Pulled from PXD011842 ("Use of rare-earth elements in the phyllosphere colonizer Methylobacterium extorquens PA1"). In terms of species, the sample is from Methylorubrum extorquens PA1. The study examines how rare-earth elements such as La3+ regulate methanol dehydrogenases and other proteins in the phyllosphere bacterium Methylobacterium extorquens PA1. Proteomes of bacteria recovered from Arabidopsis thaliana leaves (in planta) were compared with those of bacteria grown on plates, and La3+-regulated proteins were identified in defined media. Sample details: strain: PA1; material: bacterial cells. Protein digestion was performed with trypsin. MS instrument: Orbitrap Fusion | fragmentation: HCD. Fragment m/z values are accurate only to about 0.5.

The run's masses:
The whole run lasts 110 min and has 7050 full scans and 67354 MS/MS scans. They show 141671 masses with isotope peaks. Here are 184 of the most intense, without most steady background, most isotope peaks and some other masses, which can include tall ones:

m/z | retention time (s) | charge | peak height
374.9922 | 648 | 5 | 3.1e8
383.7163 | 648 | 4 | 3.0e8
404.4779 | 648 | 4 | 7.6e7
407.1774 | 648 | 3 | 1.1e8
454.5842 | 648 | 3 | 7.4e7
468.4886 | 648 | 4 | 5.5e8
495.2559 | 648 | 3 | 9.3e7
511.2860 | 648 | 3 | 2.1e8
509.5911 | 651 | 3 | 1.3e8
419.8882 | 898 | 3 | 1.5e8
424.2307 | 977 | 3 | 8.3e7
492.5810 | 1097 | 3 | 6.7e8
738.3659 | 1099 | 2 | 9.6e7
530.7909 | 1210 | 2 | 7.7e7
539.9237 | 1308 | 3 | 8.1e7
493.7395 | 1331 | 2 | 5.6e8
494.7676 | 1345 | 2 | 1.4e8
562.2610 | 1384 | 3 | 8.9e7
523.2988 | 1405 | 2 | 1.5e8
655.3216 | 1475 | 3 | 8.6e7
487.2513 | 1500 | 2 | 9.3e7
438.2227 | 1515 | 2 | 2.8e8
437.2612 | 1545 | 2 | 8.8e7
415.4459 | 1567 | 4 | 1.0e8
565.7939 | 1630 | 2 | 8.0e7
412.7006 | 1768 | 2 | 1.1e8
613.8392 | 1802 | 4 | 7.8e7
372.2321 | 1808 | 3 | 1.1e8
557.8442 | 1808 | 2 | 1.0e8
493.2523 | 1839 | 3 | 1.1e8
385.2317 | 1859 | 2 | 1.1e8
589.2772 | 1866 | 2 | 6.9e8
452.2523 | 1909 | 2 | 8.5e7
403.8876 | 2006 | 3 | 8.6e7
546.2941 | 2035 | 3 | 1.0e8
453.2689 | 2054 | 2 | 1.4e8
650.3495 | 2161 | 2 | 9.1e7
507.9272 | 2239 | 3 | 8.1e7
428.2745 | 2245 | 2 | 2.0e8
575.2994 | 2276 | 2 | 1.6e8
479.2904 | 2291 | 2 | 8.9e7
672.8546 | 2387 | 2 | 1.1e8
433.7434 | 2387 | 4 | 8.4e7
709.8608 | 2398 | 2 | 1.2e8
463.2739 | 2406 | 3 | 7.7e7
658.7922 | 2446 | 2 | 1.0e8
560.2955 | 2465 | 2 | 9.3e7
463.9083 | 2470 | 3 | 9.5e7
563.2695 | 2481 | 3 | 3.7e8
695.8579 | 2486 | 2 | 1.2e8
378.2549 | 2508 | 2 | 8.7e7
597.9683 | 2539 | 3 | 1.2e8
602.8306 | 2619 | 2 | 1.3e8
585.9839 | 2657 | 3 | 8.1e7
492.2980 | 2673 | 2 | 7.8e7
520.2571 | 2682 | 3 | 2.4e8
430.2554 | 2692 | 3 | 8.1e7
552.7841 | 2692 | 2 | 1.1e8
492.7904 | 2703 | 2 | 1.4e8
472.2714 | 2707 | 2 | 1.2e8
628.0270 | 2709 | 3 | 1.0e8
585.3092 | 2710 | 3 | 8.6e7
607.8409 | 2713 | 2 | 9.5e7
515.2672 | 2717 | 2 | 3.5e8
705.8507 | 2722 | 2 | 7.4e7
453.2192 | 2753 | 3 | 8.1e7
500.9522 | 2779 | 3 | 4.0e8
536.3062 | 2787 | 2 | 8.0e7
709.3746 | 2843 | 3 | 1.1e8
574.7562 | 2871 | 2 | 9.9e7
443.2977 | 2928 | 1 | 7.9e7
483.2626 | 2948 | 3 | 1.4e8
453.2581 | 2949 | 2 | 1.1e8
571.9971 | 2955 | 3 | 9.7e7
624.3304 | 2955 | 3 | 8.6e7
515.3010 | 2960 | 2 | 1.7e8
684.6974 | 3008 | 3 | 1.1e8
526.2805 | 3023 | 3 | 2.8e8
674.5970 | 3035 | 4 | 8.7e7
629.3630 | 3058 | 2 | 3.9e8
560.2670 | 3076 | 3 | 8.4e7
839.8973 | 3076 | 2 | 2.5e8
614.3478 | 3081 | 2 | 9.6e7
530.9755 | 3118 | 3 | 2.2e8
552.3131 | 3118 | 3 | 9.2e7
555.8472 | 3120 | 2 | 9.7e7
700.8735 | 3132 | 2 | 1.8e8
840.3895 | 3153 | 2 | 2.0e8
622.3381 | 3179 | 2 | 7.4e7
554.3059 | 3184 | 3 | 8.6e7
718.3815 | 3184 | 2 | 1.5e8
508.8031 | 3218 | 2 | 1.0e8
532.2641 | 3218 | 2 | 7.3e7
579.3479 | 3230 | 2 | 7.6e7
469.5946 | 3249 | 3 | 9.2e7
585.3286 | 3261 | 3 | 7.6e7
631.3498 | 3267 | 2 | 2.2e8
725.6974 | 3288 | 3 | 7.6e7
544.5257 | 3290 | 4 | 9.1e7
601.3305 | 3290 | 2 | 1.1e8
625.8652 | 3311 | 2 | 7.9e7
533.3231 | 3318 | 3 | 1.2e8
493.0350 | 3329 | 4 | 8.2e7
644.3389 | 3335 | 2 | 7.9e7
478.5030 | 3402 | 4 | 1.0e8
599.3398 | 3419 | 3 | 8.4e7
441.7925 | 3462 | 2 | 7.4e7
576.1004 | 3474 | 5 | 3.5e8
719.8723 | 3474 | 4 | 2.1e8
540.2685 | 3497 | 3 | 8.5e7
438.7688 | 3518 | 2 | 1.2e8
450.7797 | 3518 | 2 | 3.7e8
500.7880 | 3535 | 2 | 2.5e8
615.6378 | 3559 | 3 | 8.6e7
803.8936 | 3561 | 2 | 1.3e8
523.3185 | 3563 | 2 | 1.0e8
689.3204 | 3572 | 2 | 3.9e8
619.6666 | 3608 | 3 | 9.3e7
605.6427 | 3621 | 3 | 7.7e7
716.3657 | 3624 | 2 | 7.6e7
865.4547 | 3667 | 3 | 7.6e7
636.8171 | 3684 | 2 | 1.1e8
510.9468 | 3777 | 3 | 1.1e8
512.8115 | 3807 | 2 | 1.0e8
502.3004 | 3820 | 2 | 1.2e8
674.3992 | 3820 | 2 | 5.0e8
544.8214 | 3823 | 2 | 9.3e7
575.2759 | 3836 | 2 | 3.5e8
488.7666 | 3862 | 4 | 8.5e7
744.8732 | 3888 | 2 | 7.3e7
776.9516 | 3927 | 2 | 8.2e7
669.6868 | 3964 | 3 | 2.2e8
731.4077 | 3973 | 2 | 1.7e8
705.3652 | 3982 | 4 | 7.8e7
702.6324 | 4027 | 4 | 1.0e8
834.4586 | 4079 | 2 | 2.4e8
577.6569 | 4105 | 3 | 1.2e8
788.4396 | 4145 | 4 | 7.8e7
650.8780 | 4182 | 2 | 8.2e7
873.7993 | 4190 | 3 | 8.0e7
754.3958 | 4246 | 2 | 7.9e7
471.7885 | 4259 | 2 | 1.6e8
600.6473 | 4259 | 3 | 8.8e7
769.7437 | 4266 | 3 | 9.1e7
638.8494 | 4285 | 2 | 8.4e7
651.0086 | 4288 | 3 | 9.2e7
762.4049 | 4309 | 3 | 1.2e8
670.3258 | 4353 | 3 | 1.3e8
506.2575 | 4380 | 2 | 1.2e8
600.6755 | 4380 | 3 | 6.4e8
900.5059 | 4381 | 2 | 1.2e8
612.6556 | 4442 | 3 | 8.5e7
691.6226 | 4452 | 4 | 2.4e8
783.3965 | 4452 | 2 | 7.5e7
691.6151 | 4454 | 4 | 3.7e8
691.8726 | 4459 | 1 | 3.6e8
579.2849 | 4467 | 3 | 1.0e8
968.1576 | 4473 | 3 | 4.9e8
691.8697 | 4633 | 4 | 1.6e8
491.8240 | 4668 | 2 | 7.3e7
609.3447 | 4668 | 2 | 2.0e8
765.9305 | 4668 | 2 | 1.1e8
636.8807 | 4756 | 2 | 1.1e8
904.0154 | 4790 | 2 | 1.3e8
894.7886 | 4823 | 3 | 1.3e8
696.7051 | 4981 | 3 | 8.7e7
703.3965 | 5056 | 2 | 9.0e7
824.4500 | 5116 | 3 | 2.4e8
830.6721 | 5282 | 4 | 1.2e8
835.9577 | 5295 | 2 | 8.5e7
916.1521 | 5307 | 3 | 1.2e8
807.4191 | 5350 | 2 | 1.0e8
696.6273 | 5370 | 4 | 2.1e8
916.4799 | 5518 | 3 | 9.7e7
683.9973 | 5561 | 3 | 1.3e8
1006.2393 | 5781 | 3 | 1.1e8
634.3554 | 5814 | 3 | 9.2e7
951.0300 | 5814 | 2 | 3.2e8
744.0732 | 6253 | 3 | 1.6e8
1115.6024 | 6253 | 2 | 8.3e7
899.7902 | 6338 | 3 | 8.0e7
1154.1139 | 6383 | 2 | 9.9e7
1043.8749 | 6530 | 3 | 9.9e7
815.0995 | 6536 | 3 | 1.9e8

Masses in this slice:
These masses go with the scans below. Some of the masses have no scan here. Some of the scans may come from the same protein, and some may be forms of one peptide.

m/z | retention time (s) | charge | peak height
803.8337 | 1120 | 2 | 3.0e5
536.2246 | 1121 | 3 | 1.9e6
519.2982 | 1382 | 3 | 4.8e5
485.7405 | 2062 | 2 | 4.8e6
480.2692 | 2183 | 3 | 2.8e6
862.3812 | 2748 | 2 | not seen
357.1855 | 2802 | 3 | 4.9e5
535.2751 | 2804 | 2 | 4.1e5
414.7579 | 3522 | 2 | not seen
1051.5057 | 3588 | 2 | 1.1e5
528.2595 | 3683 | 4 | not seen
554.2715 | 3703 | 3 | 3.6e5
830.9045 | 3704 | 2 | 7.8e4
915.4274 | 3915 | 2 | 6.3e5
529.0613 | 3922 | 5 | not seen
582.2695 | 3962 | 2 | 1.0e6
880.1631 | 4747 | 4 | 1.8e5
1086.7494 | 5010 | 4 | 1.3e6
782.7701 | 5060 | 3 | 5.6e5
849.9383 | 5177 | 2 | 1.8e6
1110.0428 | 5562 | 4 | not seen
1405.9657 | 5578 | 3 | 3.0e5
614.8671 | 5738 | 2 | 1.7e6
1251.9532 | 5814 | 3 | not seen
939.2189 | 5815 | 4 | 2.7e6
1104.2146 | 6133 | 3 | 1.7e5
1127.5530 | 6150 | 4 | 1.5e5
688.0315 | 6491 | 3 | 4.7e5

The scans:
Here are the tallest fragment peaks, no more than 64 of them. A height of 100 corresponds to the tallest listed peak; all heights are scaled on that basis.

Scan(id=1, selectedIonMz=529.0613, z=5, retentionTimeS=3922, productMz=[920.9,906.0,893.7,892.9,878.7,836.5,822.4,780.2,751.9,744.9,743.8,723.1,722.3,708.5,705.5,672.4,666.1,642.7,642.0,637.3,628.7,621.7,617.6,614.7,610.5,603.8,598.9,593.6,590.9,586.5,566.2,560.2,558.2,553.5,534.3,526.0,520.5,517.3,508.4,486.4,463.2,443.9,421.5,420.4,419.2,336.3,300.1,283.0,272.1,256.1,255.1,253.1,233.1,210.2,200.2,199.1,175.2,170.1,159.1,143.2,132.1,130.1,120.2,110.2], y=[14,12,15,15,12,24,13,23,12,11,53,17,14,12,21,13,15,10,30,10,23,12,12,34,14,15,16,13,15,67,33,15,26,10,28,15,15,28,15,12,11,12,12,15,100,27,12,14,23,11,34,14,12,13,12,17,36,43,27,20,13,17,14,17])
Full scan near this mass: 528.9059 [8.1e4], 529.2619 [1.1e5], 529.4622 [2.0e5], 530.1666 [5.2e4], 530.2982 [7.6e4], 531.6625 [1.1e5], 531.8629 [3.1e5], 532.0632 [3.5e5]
Fragment matches: 175.2 [y1 +R], 419.2 [y3 +PF], 534.3 [y4 +D], 336.3 [y5++ +H], 878.7 [y15++], 743.8 [y19+++], 300.1 [b2 +WL], 443.9 [b7++], 508.4 [b8++ +E], 517.3 [y4-NH3], 272.1 [a2], 110.2 [imm H], 120.2 [imm F], 159.1 [imm W], 420.4 [y3 M+1]
Possible identities:
1. WLIDSRDENTGERLDGLHDPFR (confidence 0.99)
From: Succinate dehydrogenase iron-sulfur subunit (sdhB, Q84FZ2, Methylorubrum extorquens)

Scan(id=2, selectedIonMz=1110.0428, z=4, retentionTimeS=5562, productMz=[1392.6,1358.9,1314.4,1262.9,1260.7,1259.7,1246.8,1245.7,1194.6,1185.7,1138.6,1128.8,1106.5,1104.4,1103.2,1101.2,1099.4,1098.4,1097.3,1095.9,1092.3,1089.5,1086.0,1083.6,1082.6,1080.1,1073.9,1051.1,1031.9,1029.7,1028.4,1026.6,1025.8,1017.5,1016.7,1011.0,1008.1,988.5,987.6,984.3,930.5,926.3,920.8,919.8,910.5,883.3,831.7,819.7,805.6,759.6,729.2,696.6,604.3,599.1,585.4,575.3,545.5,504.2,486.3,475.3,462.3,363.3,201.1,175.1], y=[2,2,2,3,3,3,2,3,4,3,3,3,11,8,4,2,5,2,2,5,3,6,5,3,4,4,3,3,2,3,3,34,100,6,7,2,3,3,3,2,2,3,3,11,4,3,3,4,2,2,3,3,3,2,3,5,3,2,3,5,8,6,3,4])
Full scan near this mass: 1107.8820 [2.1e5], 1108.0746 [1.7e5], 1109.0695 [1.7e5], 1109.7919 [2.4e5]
Fragment matches: none made
Possible identities: unknown

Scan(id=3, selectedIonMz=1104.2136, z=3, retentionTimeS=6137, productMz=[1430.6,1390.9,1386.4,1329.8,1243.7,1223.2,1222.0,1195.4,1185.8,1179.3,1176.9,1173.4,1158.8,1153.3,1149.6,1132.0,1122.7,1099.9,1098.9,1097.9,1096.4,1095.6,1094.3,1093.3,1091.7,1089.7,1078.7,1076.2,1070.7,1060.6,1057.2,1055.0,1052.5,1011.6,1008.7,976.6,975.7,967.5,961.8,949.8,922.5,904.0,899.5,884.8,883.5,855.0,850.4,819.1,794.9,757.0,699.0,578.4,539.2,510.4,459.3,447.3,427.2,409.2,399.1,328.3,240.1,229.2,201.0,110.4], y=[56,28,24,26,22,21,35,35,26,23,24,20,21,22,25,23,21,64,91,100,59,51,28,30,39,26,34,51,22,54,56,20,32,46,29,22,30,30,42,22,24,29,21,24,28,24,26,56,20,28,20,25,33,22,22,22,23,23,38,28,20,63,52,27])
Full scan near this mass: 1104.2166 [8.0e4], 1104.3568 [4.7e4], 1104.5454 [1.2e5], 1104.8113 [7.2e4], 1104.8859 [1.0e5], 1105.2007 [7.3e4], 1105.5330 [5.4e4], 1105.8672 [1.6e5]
Fragment matches: 699.0 [y12++], 899.5 [y16++], 967.5 [y17++ +H], 1222.0 [y21++], 1329.8 [y23++ +TN], 1386.4 [y24++ +L], 229.2 [b2 +DL], 328.3 [b3 +V], 427.2 [y4-NH3], 850.4 [b8-H2O], 201.0 [a2]
Possible identities:
1. DLVPDLTNFYAQHASIEPWLQTETPAPEK (confidence 0.45)
From: Succinate dehydrogenase iron-sulfur subunit (sdhB, Q84FZ2, Methylorubrum extorquens), if the peptide is right

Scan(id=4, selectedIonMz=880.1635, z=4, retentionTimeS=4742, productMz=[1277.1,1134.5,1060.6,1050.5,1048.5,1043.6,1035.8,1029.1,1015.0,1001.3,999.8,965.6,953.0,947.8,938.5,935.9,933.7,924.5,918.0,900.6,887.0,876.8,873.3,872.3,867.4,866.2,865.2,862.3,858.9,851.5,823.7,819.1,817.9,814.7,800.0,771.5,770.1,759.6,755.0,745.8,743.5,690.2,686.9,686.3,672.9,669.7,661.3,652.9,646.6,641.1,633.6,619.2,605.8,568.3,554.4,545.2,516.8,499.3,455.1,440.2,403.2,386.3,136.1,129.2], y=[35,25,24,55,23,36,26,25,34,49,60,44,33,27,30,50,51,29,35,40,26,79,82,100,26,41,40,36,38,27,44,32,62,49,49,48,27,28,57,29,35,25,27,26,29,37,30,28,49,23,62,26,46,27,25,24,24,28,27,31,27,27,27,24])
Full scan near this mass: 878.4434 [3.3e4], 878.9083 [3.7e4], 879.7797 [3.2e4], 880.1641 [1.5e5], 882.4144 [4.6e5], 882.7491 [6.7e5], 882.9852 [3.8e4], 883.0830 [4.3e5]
Fragment matches: none made
Possible identities: no peptide assigned

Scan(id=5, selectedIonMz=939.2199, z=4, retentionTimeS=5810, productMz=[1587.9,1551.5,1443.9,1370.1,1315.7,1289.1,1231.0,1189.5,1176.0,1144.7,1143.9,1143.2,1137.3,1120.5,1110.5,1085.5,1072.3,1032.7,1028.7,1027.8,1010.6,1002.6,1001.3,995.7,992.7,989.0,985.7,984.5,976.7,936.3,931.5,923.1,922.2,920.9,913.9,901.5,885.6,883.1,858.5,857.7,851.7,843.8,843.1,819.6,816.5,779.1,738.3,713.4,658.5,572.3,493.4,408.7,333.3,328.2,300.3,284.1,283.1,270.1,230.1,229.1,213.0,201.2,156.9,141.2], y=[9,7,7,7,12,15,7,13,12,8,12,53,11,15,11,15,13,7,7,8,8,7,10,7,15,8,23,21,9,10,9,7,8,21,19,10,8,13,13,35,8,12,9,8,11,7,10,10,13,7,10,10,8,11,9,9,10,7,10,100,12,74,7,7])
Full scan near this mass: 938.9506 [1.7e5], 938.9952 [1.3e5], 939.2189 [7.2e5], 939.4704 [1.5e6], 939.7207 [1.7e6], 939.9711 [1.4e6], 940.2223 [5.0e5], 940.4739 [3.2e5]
Fragment matches: 333.3 [y2 +WK], 816.5 [y6], 408.7 [y6++], 984.5 [y8 +PA], 1085.5 [y9 +T], 1315.7 [y11 +TE], 658.5 [y11++], 779.1 [y13++ +LQ], 1120.5 [y19++], 1189.5 [y20++ +H], 1289.1 [y22++ +AQ], 1370.1 [y23++ +Y], 913.9 [y23+++], 1551.5 [y26++ +TNF], 1072.3 [y27+++ +L], 1110.5 [y28+++ +D], 1143.2 [y29+++ +P], 1176.0 [y30+++ +V], 229.1 [b2 +DL], 328.2 [b3 +V], 572.3 [y4-H2O], 1032.7 [y17-H2O++], 201.2 [a2], 300.3 [a3]
Possible identities:
1. DLVPDLTNFYAQHASIEPWLQTETPAPEKEWK (confidence 0.99)
From: Succinate dehydrogenase iron-sulfur subunit (sdhB, Q84FZ2, Methylorubrum extorquens)

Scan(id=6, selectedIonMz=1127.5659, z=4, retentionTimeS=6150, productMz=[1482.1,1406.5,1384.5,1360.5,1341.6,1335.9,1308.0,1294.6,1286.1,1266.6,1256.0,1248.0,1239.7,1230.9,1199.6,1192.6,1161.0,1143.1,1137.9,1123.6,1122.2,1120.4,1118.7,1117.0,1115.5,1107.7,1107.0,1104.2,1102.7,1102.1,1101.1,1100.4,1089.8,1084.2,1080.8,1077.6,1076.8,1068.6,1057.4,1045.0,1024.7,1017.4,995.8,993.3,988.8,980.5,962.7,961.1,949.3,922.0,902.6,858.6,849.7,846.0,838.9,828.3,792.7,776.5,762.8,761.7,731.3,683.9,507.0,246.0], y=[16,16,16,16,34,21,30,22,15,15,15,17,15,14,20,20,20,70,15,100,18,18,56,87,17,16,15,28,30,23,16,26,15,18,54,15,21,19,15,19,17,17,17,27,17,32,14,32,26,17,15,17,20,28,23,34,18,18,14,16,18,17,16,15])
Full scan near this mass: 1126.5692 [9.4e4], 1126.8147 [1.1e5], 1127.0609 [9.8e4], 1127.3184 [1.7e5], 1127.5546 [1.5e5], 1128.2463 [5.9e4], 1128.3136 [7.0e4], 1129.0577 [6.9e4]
Fragment matches: none made
Possible identities: no confident match

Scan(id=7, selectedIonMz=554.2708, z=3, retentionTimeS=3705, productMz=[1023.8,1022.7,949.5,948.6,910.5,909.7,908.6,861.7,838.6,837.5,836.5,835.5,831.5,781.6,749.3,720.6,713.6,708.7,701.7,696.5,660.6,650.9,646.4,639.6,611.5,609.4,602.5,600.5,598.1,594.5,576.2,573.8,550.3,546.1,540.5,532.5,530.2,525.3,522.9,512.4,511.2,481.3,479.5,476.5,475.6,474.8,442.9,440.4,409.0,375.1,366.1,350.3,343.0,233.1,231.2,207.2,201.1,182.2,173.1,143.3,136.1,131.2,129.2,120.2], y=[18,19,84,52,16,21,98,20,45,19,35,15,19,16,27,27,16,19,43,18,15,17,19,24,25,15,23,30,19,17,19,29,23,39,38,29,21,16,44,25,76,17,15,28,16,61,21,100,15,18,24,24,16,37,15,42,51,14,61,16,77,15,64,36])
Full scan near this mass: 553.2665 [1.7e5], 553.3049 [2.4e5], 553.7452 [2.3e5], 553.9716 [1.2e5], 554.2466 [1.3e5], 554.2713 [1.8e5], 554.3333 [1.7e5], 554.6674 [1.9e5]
Fragment matches: 476.5 [y4], 720.6 [y6 +DE], 948.6 [y8 +PM], 474.8 [y8++], 350.3 [b3 +YAD], 600.5 [b5 +IH], 713.6 [b6 +L], 207.2 [a2], 136.1 [imm Y]
Possible identities:
1. YADIHLPMDETLSR (confidence 0.95)
From: Imidazoleglycerol-phosphate dehydratase (hisB, A9W5T6, Methylorubrum extorquens)

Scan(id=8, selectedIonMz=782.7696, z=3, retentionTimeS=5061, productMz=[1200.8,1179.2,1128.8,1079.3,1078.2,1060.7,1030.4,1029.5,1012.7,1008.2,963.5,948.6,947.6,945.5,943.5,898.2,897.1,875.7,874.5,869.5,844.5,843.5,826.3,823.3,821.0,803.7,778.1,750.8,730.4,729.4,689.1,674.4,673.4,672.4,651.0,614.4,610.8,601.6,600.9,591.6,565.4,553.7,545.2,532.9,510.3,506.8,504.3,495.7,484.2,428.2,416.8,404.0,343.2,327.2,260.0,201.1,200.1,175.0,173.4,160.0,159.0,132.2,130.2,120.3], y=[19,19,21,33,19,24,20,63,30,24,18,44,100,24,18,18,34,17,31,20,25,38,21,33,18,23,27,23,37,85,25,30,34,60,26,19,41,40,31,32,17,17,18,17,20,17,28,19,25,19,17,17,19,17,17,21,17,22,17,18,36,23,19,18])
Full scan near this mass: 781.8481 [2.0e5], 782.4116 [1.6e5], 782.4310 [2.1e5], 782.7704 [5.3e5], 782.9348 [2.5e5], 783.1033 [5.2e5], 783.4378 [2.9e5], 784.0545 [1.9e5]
Fragment matches: 175.0 [y1 +R], 672.4 [y6], 729.4 [y7 +G], 843.5 [y8 +N], 1029.5 [y9 +W], 803.7 [b8], 874.5 [b9 +A], 869.5 [y17-H2O++], 943.5 [b10-H2O], 600.9 [b13-H2O++], 159.0 [imm W], 673.4 [y6 M+1], 730.4 [y7 M+1], 844.5 [y8 M+1], 875.7 [b9 M+1], 1030.4 [y9 M+1]
Possible identities:
1. LGVLHALVASGVTVWNGPSAIER (confidence 0.99)
From: RimK family alpha-L-glutamate ligase (KEC54_10370, A0AAX3WNW4, Methylorubrum extorquens)

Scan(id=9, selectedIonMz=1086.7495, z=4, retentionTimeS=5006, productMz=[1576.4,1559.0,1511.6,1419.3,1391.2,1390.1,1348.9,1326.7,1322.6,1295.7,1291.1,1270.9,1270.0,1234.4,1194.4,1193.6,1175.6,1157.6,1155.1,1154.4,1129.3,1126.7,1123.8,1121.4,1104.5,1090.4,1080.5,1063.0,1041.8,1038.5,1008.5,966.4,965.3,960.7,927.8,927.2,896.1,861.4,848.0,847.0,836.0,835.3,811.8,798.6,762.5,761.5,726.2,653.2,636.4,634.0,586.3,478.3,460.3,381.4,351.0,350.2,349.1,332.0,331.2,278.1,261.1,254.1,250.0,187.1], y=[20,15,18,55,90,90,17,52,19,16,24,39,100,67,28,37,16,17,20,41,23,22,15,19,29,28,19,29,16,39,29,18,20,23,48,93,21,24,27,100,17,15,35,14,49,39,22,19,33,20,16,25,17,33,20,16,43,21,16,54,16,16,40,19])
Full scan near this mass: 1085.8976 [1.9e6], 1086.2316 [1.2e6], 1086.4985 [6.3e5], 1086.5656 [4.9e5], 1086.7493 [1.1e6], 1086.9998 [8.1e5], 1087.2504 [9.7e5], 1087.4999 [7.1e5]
Fragment matches: 761.5 [y6], 381.4 [y6++], 1175.6 [y10], 896.1 [y15++], 1038.5 [y18++ +GID], 1234.4 [y21++ +C(cam)TM], 1270.0 [y22++ +A], 1326.7 [y23++ +L], 1419.3 [y25++ +NA], 1511.6 [y27++ +GQ], 1008.5 [y27+++], 1295.7 [y35+++], 187.1 [b2 +EG], 460.3 [b4 +IC(cam)], 835.3 [b8], 1080.5 [b10 +MN], 1193.6 [b11 +I], 1322.6 [b12 +E], 1157.6 [y10-H2O], 586.3 [b6-H2O], 847.0 [b16++ or y22+++], 1154.4 [y20++ or b22-H2O++], 1576.4 [y28++ or b29-H2O++], 1194.4 [b11 M+1]
Possible identities:
1. EGIC(cam)GSC(cam)AMNIEGQNALAC(cam)TMGIDEC(cam)KTPDN(deam)ALPFLTRK (confidence 0.80)
From: Succinate dehydrogenase iron-sulfur subunit (sdhB, Q84FZ2, Methylorubrum extorquens), if the peptide is right

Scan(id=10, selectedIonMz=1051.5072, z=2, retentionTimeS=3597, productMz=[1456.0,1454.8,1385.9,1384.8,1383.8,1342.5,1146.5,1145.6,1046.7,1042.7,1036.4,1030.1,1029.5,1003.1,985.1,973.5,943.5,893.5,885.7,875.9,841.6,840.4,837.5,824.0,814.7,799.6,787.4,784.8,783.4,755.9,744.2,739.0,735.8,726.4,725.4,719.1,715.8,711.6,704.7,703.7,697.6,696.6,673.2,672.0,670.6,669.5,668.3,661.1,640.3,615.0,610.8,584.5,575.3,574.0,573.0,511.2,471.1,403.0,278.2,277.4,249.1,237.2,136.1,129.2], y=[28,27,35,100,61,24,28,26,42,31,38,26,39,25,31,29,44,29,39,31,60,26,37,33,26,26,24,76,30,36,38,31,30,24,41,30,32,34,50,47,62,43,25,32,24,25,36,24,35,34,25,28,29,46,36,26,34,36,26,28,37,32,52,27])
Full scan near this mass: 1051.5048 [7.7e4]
Fragment matches: 668.3 [y5], 725.4 [y6 +G], 840.4 [y7 +D], 1454.8 [y12], 129.2 [a2], 136.1 [imm Y], 726.4 [y6 M+1]
Possible identities:
1. GVTYLLNDQEKDGSWYGR picked at isotope +1 (confidence 0.40)
From: Squalene--hopene cyclase (shc, A0A1S1NYH7, Methylorubrum extorquens), if the peptide is right

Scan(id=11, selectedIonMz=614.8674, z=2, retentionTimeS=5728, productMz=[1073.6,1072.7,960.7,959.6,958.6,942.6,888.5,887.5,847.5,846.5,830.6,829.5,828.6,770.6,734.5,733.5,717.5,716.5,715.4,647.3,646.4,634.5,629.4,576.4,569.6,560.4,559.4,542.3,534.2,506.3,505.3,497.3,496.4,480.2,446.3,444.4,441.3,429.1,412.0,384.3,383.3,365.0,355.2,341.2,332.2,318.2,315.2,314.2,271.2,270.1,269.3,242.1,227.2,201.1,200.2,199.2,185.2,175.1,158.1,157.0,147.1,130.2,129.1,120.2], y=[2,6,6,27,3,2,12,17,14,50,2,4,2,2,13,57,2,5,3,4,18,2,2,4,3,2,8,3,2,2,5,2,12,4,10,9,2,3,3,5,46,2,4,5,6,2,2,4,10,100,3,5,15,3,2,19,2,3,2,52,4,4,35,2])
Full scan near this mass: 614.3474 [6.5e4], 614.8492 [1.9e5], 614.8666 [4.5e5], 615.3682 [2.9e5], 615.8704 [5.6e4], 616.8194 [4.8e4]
Fragment matches: 147.1 [y1 +K], 559.4 [y5], 846.5 [y8 +ETG], 959.6 [y9 +L], 1072.7 [y10 +L], 270.1 [b2 +RL], 383.3 [b3 +L], 314.2 [y3-NH3], 829.5 [y8-NH3], 942.6 [y9-NH3], 129.1 [a1], 384.3 [b3 M+1], 560.4 [y5 M+1], 830.6 [y8-NH3 M+1], 847.5 [y8 M+1], 960.7 [y9 M+1], 1073.6 [y10 M+1]
Possible identities:
1. RLLETGEVALK (confidence 0.95)
From: AraC family transcriptional regulator (BK022_23445, A0A1S1NVV1, Methylorubrum extorquens)

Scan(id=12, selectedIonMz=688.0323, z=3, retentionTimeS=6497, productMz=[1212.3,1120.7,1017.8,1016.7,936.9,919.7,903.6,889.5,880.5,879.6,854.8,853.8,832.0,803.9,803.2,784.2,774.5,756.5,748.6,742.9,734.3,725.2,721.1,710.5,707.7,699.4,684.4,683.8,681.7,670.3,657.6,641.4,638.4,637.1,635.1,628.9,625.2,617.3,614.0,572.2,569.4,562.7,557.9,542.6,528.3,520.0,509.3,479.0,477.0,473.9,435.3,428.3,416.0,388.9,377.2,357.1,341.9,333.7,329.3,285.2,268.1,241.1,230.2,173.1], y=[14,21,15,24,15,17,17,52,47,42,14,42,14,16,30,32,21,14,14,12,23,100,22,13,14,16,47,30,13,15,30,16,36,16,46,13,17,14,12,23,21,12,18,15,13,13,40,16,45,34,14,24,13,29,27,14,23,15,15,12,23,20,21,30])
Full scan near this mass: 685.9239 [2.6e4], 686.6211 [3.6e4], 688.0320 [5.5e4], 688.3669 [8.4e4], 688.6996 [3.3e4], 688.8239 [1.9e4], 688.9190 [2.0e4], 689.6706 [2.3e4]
Fragment matches: 635.1 [y5], 748.6 [y6 +L], 879.6 [y7 +M], 1016.7 [y8 +H], 725.2 [y12++], 774.5 [y13++ +V], 803.2 [y14++ +G], 853.8 [y15++ +T], 173.1 [b2 +AT], 357.1 [b4 +IA], 657.6 [b13++], 617.3 [y5-H2O], 268.1 [b3-H2O], 329.3 [a4], 1017.8 [y8 M+1]
Possible identities:
1. ATIATGVGFLDHMLELFAR (confidence 0.99)
From: Imidazoleglycerol-phosphate dehydratase (hisB, A9W5T6, Methylorubrum extorquens)

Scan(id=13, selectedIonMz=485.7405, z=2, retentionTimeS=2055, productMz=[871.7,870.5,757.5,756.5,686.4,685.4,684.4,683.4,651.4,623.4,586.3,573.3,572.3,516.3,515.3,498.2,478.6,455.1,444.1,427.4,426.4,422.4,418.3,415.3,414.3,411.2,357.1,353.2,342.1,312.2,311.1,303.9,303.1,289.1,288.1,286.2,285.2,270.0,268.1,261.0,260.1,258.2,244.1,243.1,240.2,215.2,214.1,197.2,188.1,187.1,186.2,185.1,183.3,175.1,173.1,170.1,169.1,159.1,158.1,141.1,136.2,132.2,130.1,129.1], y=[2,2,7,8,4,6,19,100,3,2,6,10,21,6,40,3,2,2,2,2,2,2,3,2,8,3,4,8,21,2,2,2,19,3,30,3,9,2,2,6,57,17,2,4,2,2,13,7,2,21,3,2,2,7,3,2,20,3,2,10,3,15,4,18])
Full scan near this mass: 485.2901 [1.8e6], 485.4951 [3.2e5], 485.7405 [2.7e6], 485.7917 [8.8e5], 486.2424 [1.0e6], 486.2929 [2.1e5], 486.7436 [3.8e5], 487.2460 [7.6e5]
Fragment matches: 175.1 [y1 +R], 303.1 [y3 +GA], 418.3 [y4 +D], 515.3 [y5 +P], 258.2 [y5++], 586.3 [y6 +A], 683.4 [y7 +P], 342.1 [y7++], 288.1 [b2 +TW], 158.1 [y1-NH3], 285.2 [y3-H2O], 498.2 [y5-NH3], 260.1 [a2], 357.1 [a3], 159.1 [imm W], 516.3 [y5 M+1], 684.4 [y7 M+1]
Possible identities:
1. TWPAPDGAR (confidence 0.99)
From: Succinate dehydrogenase iron-sulfur subunit (sdhB, Q84FZ2, Methylorubrum extorquens)

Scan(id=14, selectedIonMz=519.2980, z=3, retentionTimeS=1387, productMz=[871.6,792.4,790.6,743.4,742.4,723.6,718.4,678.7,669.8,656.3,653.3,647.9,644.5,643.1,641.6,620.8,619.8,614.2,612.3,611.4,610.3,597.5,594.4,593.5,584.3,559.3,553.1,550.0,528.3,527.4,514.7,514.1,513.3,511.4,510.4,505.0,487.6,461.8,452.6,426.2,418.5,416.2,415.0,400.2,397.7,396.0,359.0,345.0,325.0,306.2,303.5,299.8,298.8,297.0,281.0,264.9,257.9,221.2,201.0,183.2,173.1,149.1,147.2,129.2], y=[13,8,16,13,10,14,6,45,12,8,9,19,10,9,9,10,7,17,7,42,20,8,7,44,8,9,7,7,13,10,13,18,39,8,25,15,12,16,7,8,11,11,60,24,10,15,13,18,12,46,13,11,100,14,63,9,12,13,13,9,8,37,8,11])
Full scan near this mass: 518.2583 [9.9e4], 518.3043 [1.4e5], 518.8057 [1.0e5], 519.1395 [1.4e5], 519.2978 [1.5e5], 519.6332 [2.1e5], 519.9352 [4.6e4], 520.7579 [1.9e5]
Fragment matches: 147.2 [y1 +K], 400.2 [y3 +RP], 528.3 [y4 +Q], 742.4 [y6 +TL], 871.6 [y7 +E], 550.0 [y9++ +KV], 593.5 [y10++ +S], 396.0 [y10+++], 643.1 [y11++ +V], 678.7 [y12++ +A], 452.6 [y12+++], 201.0 [b2 +EA], 514.7 [b10++], 510.4 [y4-H2O], 584.3 [y10-H2O++], 173.1 [a2], 513.3 [parent-H2O+++]
Possible identities:
1. EAAVSKVETLQRPK (confidence 0.99)
From: Squalene--hopene cyclase (shc, A0A1S1NYH7, Methylorubrum extorquens)

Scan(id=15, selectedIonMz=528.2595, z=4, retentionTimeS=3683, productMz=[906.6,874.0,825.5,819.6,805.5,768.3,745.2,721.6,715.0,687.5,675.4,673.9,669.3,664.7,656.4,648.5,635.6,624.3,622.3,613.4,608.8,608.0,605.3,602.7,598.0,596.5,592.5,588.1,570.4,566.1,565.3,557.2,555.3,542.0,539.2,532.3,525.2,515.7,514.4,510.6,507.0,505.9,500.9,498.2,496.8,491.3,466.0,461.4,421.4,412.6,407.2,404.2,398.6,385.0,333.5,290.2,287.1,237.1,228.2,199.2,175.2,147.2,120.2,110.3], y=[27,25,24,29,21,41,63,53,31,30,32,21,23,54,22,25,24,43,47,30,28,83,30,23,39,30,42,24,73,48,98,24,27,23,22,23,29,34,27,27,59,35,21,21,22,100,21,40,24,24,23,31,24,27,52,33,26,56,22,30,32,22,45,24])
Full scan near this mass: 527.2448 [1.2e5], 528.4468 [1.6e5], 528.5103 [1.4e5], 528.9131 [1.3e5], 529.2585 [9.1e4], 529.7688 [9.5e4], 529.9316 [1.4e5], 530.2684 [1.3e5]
Fragment matches: 147.2 [y1 +K], 404.2 [y4 +ASV], 491.3 [y5 +S], 622.3 [y6 +M], 237.1 [b2 +VH], 565.3 [b11++], 687.5 [b13++ +PF], 745.2 [b14++ +D], 228.2 [y2-H2O], 120.2 [imm F]
Possible identities:
1. VHGGWALVHDGPFDMSASVK (confidence 0.99)
From: Squalene--hopene cyclase (shc, A0A1S1NYH7, Methylorubrum extorquens)

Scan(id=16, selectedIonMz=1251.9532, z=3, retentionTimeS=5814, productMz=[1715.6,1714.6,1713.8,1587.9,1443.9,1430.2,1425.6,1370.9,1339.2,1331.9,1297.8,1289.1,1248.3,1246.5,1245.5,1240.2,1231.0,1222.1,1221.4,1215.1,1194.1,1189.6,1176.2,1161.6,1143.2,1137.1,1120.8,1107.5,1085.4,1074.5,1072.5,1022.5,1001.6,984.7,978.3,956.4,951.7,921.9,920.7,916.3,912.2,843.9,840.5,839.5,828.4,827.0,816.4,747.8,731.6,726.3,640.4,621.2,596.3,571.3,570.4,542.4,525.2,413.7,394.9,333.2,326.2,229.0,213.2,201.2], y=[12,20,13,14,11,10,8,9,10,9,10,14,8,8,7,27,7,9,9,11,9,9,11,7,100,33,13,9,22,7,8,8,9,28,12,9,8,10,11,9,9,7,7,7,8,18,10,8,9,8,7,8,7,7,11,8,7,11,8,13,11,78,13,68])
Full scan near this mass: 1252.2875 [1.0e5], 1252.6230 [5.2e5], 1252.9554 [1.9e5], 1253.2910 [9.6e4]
The same neutral mass as scan 5, at another charge and at about the same time. The peaks in common include that scan's y6, y8, y19++, y20++, y22++, y27+++, y29+++ and y30+++.
Fragment matches: 333.2 [y2 +WK], 816.4 [y6], 984.7 [y8 +PA], 920.7 [y15++], 1085.4 [y18++ +SIE], 1120.8 [y19++ +A], 747.8 [y19+++], 1189.6 [y20++ +H], 1289.1 [y22++ +AQ], 1072.5 [y27+++], 1713.8 [y29++ +PD], 1143.2 [y29+++], 1176.2 [y30+++ +V], 229.0 [b2 +DL], 1297.8 [y11-H2O], 1137.1 [y29-H2O+++], 1161.6 [b10-NH3], 201.2 [a2], 726.3 [a7], 840.5 [a8], 1443.9 [y24++ or y12]
Possible identities:
1. DLVPDLTNFYAQHASIEPWLQTETPAPEKEWK (confidence 0.90)
From: Succinate dehydrogenase iron-sulfur subunit (sdhB, Q84FZ2, Methylorubrum extorquens)

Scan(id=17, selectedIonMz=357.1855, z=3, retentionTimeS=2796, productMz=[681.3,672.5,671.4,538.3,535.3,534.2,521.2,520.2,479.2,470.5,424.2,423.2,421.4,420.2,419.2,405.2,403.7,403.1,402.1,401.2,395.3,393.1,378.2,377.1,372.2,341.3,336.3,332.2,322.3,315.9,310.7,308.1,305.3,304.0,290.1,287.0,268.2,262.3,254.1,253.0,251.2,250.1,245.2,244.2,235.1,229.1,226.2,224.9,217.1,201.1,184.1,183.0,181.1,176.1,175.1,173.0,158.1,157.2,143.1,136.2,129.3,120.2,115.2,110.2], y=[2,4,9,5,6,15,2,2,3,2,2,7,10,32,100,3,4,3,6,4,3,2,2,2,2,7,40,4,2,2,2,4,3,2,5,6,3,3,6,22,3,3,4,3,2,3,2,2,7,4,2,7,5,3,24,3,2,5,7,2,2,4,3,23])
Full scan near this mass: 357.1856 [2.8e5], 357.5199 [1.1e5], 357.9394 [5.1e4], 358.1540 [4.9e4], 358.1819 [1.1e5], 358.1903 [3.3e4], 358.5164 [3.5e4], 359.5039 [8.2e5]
Against scan 1, this peptide measures about 1571.74 Da lighter. Recurring here: that scan's y1, y3, y4 and y5++.
Fragment matches: 175.1 [y1 +R], 419.2 [y3 +PF], 534.2 [y4 +D], 671.4 [y5 +H], 336.3 [y5++], 229.1 [b2 +LD], 110.2 [imm H], 120.2 [imm F], 420.2 [y3 M+1], 535.3 [y4 M+1], 672.5 [y5 M+1]
Possible identities:
1. LDGLHDPFR (confidence 0.99)
From: Succinate dehydrogenase iron-sulfur subunit (sdhB, Q84FZ2, Methylorubrum extorquens)

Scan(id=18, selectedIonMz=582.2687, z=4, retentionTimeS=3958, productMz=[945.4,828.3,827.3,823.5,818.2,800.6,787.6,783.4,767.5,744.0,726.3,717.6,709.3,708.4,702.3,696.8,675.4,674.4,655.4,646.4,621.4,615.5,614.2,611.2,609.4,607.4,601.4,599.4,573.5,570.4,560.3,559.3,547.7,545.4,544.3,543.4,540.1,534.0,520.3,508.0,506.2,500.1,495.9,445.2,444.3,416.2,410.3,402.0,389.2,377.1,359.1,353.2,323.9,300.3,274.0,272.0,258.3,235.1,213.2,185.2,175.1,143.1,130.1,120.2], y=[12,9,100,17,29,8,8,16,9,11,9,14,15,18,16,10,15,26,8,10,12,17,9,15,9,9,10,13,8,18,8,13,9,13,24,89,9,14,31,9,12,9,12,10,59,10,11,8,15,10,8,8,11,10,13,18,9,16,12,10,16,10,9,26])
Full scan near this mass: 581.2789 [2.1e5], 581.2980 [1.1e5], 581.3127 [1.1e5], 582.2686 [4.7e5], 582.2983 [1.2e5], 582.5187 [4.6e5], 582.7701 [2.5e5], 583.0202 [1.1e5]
Fragment matches: none made
Possible identities: no reliable match

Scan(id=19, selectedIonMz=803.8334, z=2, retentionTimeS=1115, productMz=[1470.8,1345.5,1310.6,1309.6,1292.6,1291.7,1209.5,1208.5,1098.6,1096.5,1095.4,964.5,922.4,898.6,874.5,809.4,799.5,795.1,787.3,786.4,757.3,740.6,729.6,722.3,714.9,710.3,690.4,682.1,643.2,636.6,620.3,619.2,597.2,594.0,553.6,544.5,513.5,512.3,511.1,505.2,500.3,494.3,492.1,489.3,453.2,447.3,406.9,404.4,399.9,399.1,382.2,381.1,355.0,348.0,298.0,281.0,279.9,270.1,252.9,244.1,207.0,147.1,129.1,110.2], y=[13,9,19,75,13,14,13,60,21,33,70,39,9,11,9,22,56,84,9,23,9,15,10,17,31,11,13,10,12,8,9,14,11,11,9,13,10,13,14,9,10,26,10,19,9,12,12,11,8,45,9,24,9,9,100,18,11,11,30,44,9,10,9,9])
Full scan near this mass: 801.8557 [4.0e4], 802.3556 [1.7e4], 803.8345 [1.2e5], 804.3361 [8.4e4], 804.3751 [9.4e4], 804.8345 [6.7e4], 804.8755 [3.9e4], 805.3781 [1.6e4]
Fragment matches: 147.1 [y1 +K], 244.1 [y2 +P], 404.4 [y3 +C(cam)], 505.2 [y4 +T], 619.2 [y5 +N], 690.4 [y6 +A], 964.5 [y8 +NC(cam)], 1095.4 [y9 +M], 1208.5 [y10 +I], 1309.6 [y11 +T], 298.0 [b2 +C(cam)H], 399.1 [b3 +T], 643.2 [b5 +IM], 757.3 [b6 +N], 129.1 [y1-H2O], 714.9 [y12-H2O++], 279.9 [b2-H2O], 381.1 [b3-H2O], 494.3 [b4-H2O], 1345.5 [b11-H2O], 270.1 [a2], 795.1 [parent-H2O++], 110.2 [imm H], 382.2 [b3-H2O M+1], 399.9 [b3 M+1], 1096.5 [y9 M+1], 1209.5 [y10 M+1], 1310.6 [y11 M+1]
Possible identities:
1. C(cam)HTIMNC(cam)ANTC(cam)PK (confidence 0.99)
From: Succinate dehydrogenase iron-sulfur subunit (sdhB, Q84FZ2, Methylorubrum extorquens)

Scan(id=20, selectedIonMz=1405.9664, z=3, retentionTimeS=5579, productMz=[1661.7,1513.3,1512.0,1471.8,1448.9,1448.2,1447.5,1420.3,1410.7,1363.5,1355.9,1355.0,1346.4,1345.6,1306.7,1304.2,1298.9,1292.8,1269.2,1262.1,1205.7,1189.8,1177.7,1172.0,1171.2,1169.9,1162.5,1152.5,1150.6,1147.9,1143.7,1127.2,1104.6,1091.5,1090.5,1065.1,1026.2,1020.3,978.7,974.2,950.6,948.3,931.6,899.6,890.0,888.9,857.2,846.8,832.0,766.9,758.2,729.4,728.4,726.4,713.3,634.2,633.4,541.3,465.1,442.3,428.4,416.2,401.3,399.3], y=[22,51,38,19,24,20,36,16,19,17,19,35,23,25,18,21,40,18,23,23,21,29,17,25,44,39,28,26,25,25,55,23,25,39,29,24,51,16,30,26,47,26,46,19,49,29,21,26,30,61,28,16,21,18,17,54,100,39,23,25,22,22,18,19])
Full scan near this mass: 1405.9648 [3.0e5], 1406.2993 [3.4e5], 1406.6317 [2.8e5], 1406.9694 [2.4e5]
Fragment matches: 633.4 [y5], 931.6 [y8 +NAL], 1143.7 [y10 +PD], 766.9 [y13++ +C(cam)KT], 1661.7 [y14 +E], 888.9 [y15++ +D], 974.2 [y17++ +GI], 1090.5 [y19++ +TM], 1169.9 [y20++ +C(cam)], 1205.7 [y21++ +A], 1262.1 [y22++ +L], 1355.0 [y24++ +NA], 1447.5 [y26++ +GQ], 1512.0 [y27++ +E], 728.4 [y6-H2O], 442.3 [b4-H2O], 948.3 [b9-H2O]
Possible identities:
1. EGIC(cam)GSC(cam)AMNIEGQNALAC(cam)TMGIDEC(cam)KTPDNALPFLTR picked at isotope +1 (confidence 0.90)
From: Succinate dehydrogenase iron-sulfur subunit (sdhB, Q84FZ2, Methylorubrum extorquens)

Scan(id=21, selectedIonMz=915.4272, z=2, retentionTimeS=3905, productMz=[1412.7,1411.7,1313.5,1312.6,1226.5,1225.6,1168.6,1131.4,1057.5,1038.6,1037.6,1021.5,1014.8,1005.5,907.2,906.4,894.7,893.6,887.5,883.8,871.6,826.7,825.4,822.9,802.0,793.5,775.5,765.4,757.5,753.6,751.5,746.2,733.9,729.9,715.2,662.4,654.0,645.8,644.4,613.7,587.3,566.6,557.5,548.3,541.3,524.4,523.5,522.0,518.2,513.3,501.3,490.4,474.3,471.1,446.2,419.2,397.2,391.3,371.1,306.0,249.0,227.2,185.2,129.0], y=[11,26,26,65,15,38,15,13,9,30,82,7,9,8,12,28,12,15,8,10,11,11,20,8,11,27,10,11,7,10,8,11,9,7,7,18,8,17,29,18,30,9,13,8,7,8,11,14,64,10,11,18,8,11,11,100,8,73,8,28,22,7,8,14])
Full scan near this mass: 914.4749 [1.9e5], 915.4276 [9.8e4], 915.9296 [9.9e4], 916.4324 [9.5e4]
Fragment matches: 446.2 [y4], 825.4 [y7 +YSE], 1037.6 [y9 +PD], 1225.6 [y11 +GM], 1312.6 [y12 +S], 1411.7 [y13 +V], 249.0 [b2 +(pyro)-QH], 306.0 [b3 +G], 419.2 [b4 +L], 518.2 [b5 +V], 793.5 [b8 +SGM], 397.2 [b8++], 1005.5 [b10 +PD], 501.3 [b5-NH3], 587.3 [b6-H2O], 391.3 [a4], 490.4 [a5], 644.4 [b7-H2O or y6-H2O], 662.4 [b7 or y6], 1168.6 [y10 or b11], 906.4 [parent-H2O++], 1038.6 [y9 M+1], 1226.5 [y11 M+1], 1313.5 [y12 M+1], 1412.7 [y13 M+1]
Possible identities:
1. (pyro)-QHGLVSGMPDYSESIAR (confidence 0.99)
From: Squalene--hopene cyclase (shc, A0A1S1NYH7, Methylorubrum extorquens)

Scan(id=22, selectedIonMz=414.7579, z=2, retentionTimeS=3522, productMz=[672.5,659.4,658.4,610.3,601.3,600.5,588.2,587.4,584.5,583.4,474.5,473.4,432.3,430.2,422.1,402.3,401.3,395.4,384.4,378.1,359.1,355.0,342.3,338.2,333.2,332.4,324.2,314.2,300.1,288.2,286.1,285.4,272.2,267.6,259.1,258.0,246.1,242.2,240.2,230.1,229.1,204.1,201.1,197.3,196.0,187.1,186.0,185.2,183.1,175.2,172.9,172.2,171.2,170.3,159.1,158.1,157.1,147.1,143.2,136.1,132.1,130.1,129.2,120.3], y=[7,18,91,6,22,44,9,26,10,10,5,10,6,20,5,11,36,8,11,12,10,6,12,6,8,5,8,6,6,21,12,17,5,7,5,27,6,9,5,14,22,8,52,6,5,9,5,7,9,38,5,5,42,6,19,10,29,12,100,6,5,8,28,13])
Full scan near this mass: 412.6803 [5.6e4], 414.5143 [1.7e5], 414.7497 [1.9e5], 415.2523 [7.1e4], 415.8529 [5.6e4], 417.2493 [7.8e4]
Fragment matches: 175.2 [y1 +R], 288.2 [y2 +I], 401.3 [y3 +L], 587.4 [y4 +W], 658.4 [y5 +A], 171.2 [b2 +AV], 242.2 [b3 +A], 157.1 [y1-H2O], 143.2 [a2], 159.1 [imm W], 402.3 [y3 M+1], 659.4 [y5 M+1]
Possible identities:
1. AVAWLIR (confidence 0.95)
From: Squalene--hopene cyclase (shc, A0A1S1NYH7, Methylorubrum extorquens)

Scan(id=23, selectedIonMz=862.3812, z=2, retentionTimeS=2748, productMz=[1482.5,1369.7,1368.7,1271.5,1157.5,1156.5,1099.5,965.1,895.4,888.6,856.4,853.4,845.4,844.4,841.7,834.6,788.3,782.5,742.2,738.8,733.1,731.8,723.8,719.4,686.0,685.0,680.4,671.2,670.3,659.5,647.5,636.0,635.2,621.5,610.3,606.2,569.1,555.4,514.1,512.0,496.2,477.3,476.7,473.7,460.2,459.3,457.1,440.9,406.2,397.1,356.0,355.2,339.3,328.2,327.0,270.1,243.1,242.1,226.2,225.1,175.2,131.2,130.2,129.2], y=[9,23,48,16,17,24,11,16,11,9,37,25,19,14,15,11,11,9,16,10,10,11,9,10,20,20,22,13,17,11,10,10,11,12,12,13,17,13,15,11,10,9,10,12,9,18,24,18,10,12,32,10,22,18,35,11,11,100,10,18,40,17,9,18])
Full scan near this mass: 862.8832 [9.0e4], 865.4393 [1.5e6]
Fragment matches: 555.4 [y5], 670.3 [y6 +D], 856.4 [y8 +GE], 1099.5 [y10 +GW], 1156.5 [y11 +G], 1271.5 [y12 +D], 1368.7 [y13 +P], 685.0 [y13++], 1482.5 [y14 +N], 242.1 [b2 +IQ], 356.0 [b3 +N], 129.2 [y1-H2O], 225.1 [b2-NH3], 339.3 [b3-NH3], 853.4 [parent-H2O++], 1157.5 [y11 M+1], 1369.7 [y13 M+1]
Possible identities:
1. IQNPDGGWGEDASSYK (confidence 0.99)
From: Squalene--hopene cyclase (shc, A0A1S1NYH7, Methylorubrum extorquens)

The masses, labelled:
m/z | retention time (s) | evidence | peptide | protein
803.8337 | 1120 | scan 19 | C(cam)HTIMNC(cam)ANTC(cam)PK | sdhB
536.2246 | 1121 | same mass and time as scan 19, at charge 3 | C(cam)HTIMNC(cam)ANTC(cam)PK | sdhB
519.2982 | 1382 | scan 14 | EAAVSKVETLQRPK | shc
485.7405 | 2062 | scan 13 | TWPAPDGAR | sdhB
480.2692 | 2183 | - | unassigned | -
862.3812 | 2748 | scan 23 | IQNPDGGWGEDASSYK | shc
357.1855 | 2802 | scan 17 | LDGLHDPFR | sdhB
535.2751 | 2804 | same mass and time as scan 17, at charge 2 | LDGLHDPFR | sdhB
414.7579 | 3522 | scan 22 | AVAWLIR | shc
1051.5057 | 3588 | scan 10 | GVTYLLNDQEKDGSWYGR picked at isotope +1 (only a guess) | shc, if the peptide is right
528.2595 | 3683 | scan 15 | VHGGWALVHDGPFDMSASVK | shc
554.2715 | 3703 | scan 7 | YADIHLPMDETLSR | hisB
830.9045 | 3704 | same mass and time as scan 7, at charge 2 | YADIHLPMDETLSR | hisB
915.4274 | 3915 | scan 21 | (pyro)-QHGLVSGMPDYSESIAR | shc
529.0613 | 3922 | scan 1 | WLIDSRDENTGERLDGLHDPFR | sdhB
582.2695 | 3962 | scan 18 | unassigned | -
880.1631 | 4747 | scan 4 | unassigned | -
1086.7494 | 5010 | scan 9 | EGIC(cam)GSC(cam)AMNIEGQNALAC(cam)TMGIDEC(cam)KTPDN(deam)ALPFLTRK (uncertain) | sdhB, if the peptide is right
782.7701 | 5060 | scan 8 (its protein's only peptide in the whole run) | LGVLHALVASGVTVWNGPSAIER | RimK family alpha-L-glutamate ligase (A0AAX3WNW4) (rests on one peptide)
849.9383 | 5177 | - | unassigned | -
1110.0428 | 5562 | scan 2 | unassigned | -
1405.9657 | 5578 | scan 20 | EGIC(cam)GSC(cam)AMNIEGQNALAC(cam)TMGIDEC(cam)KTPDNALPFLTR picked at isotope +1 | sdhB
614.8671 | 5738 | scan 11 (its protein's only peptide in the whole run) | RLLETGEVALK | AraC family transcriptional regulator (A0A1S1NVV1) (rests on one peptide)
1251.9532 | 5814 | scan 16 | DLVPDLTNFYAQHASIEPWLQTETPAPEKEWK | sdhB
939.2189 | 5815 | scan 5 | DLVPDLTNFYAQHASIEPWLQTETPAPEKEWK | sdhB
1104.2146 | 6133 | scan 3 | DLVPDLTNFYAQHASIEPWLQTETPAPEK (only a guess) | sdhB, if the peptide is right
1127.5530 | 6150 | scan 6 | unassigned | -
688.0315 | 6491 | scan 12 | ATIATGVGFLDHMLELFAR | hisB

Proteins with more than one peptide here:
- Scans 1, 5, 13, 16, 17, 19 and 20: 6 peptides of Succinate dehydrogenase iron-sulfur subunit (sdhB, Q84FZ2, Methylorubrum extorquens). These scans cover residues 17-25, 82-119, 139-170, 217-238 and 242-254 of its 274 residues. Scans 3 and 9 may belong here too.
- Scans 7 and 12: 2 peptides of Imidazoleglycerol-phosphate dehydratase (hisB, A9W5T6, Methylorubrum extorquens). These scans cover residues 27-45 and 91-104 of its 195 residues.
- Scans 14, 15, 21, 22 and 23: 5 peptides of Squalene--hopene cyclase (shc, A0A1S1NYH7, Methylorubrum extorquens). These scans cover residues 3-16, 90-109, 413-429 and 547-569 of its 667 residues. Scan 10 may belong here too.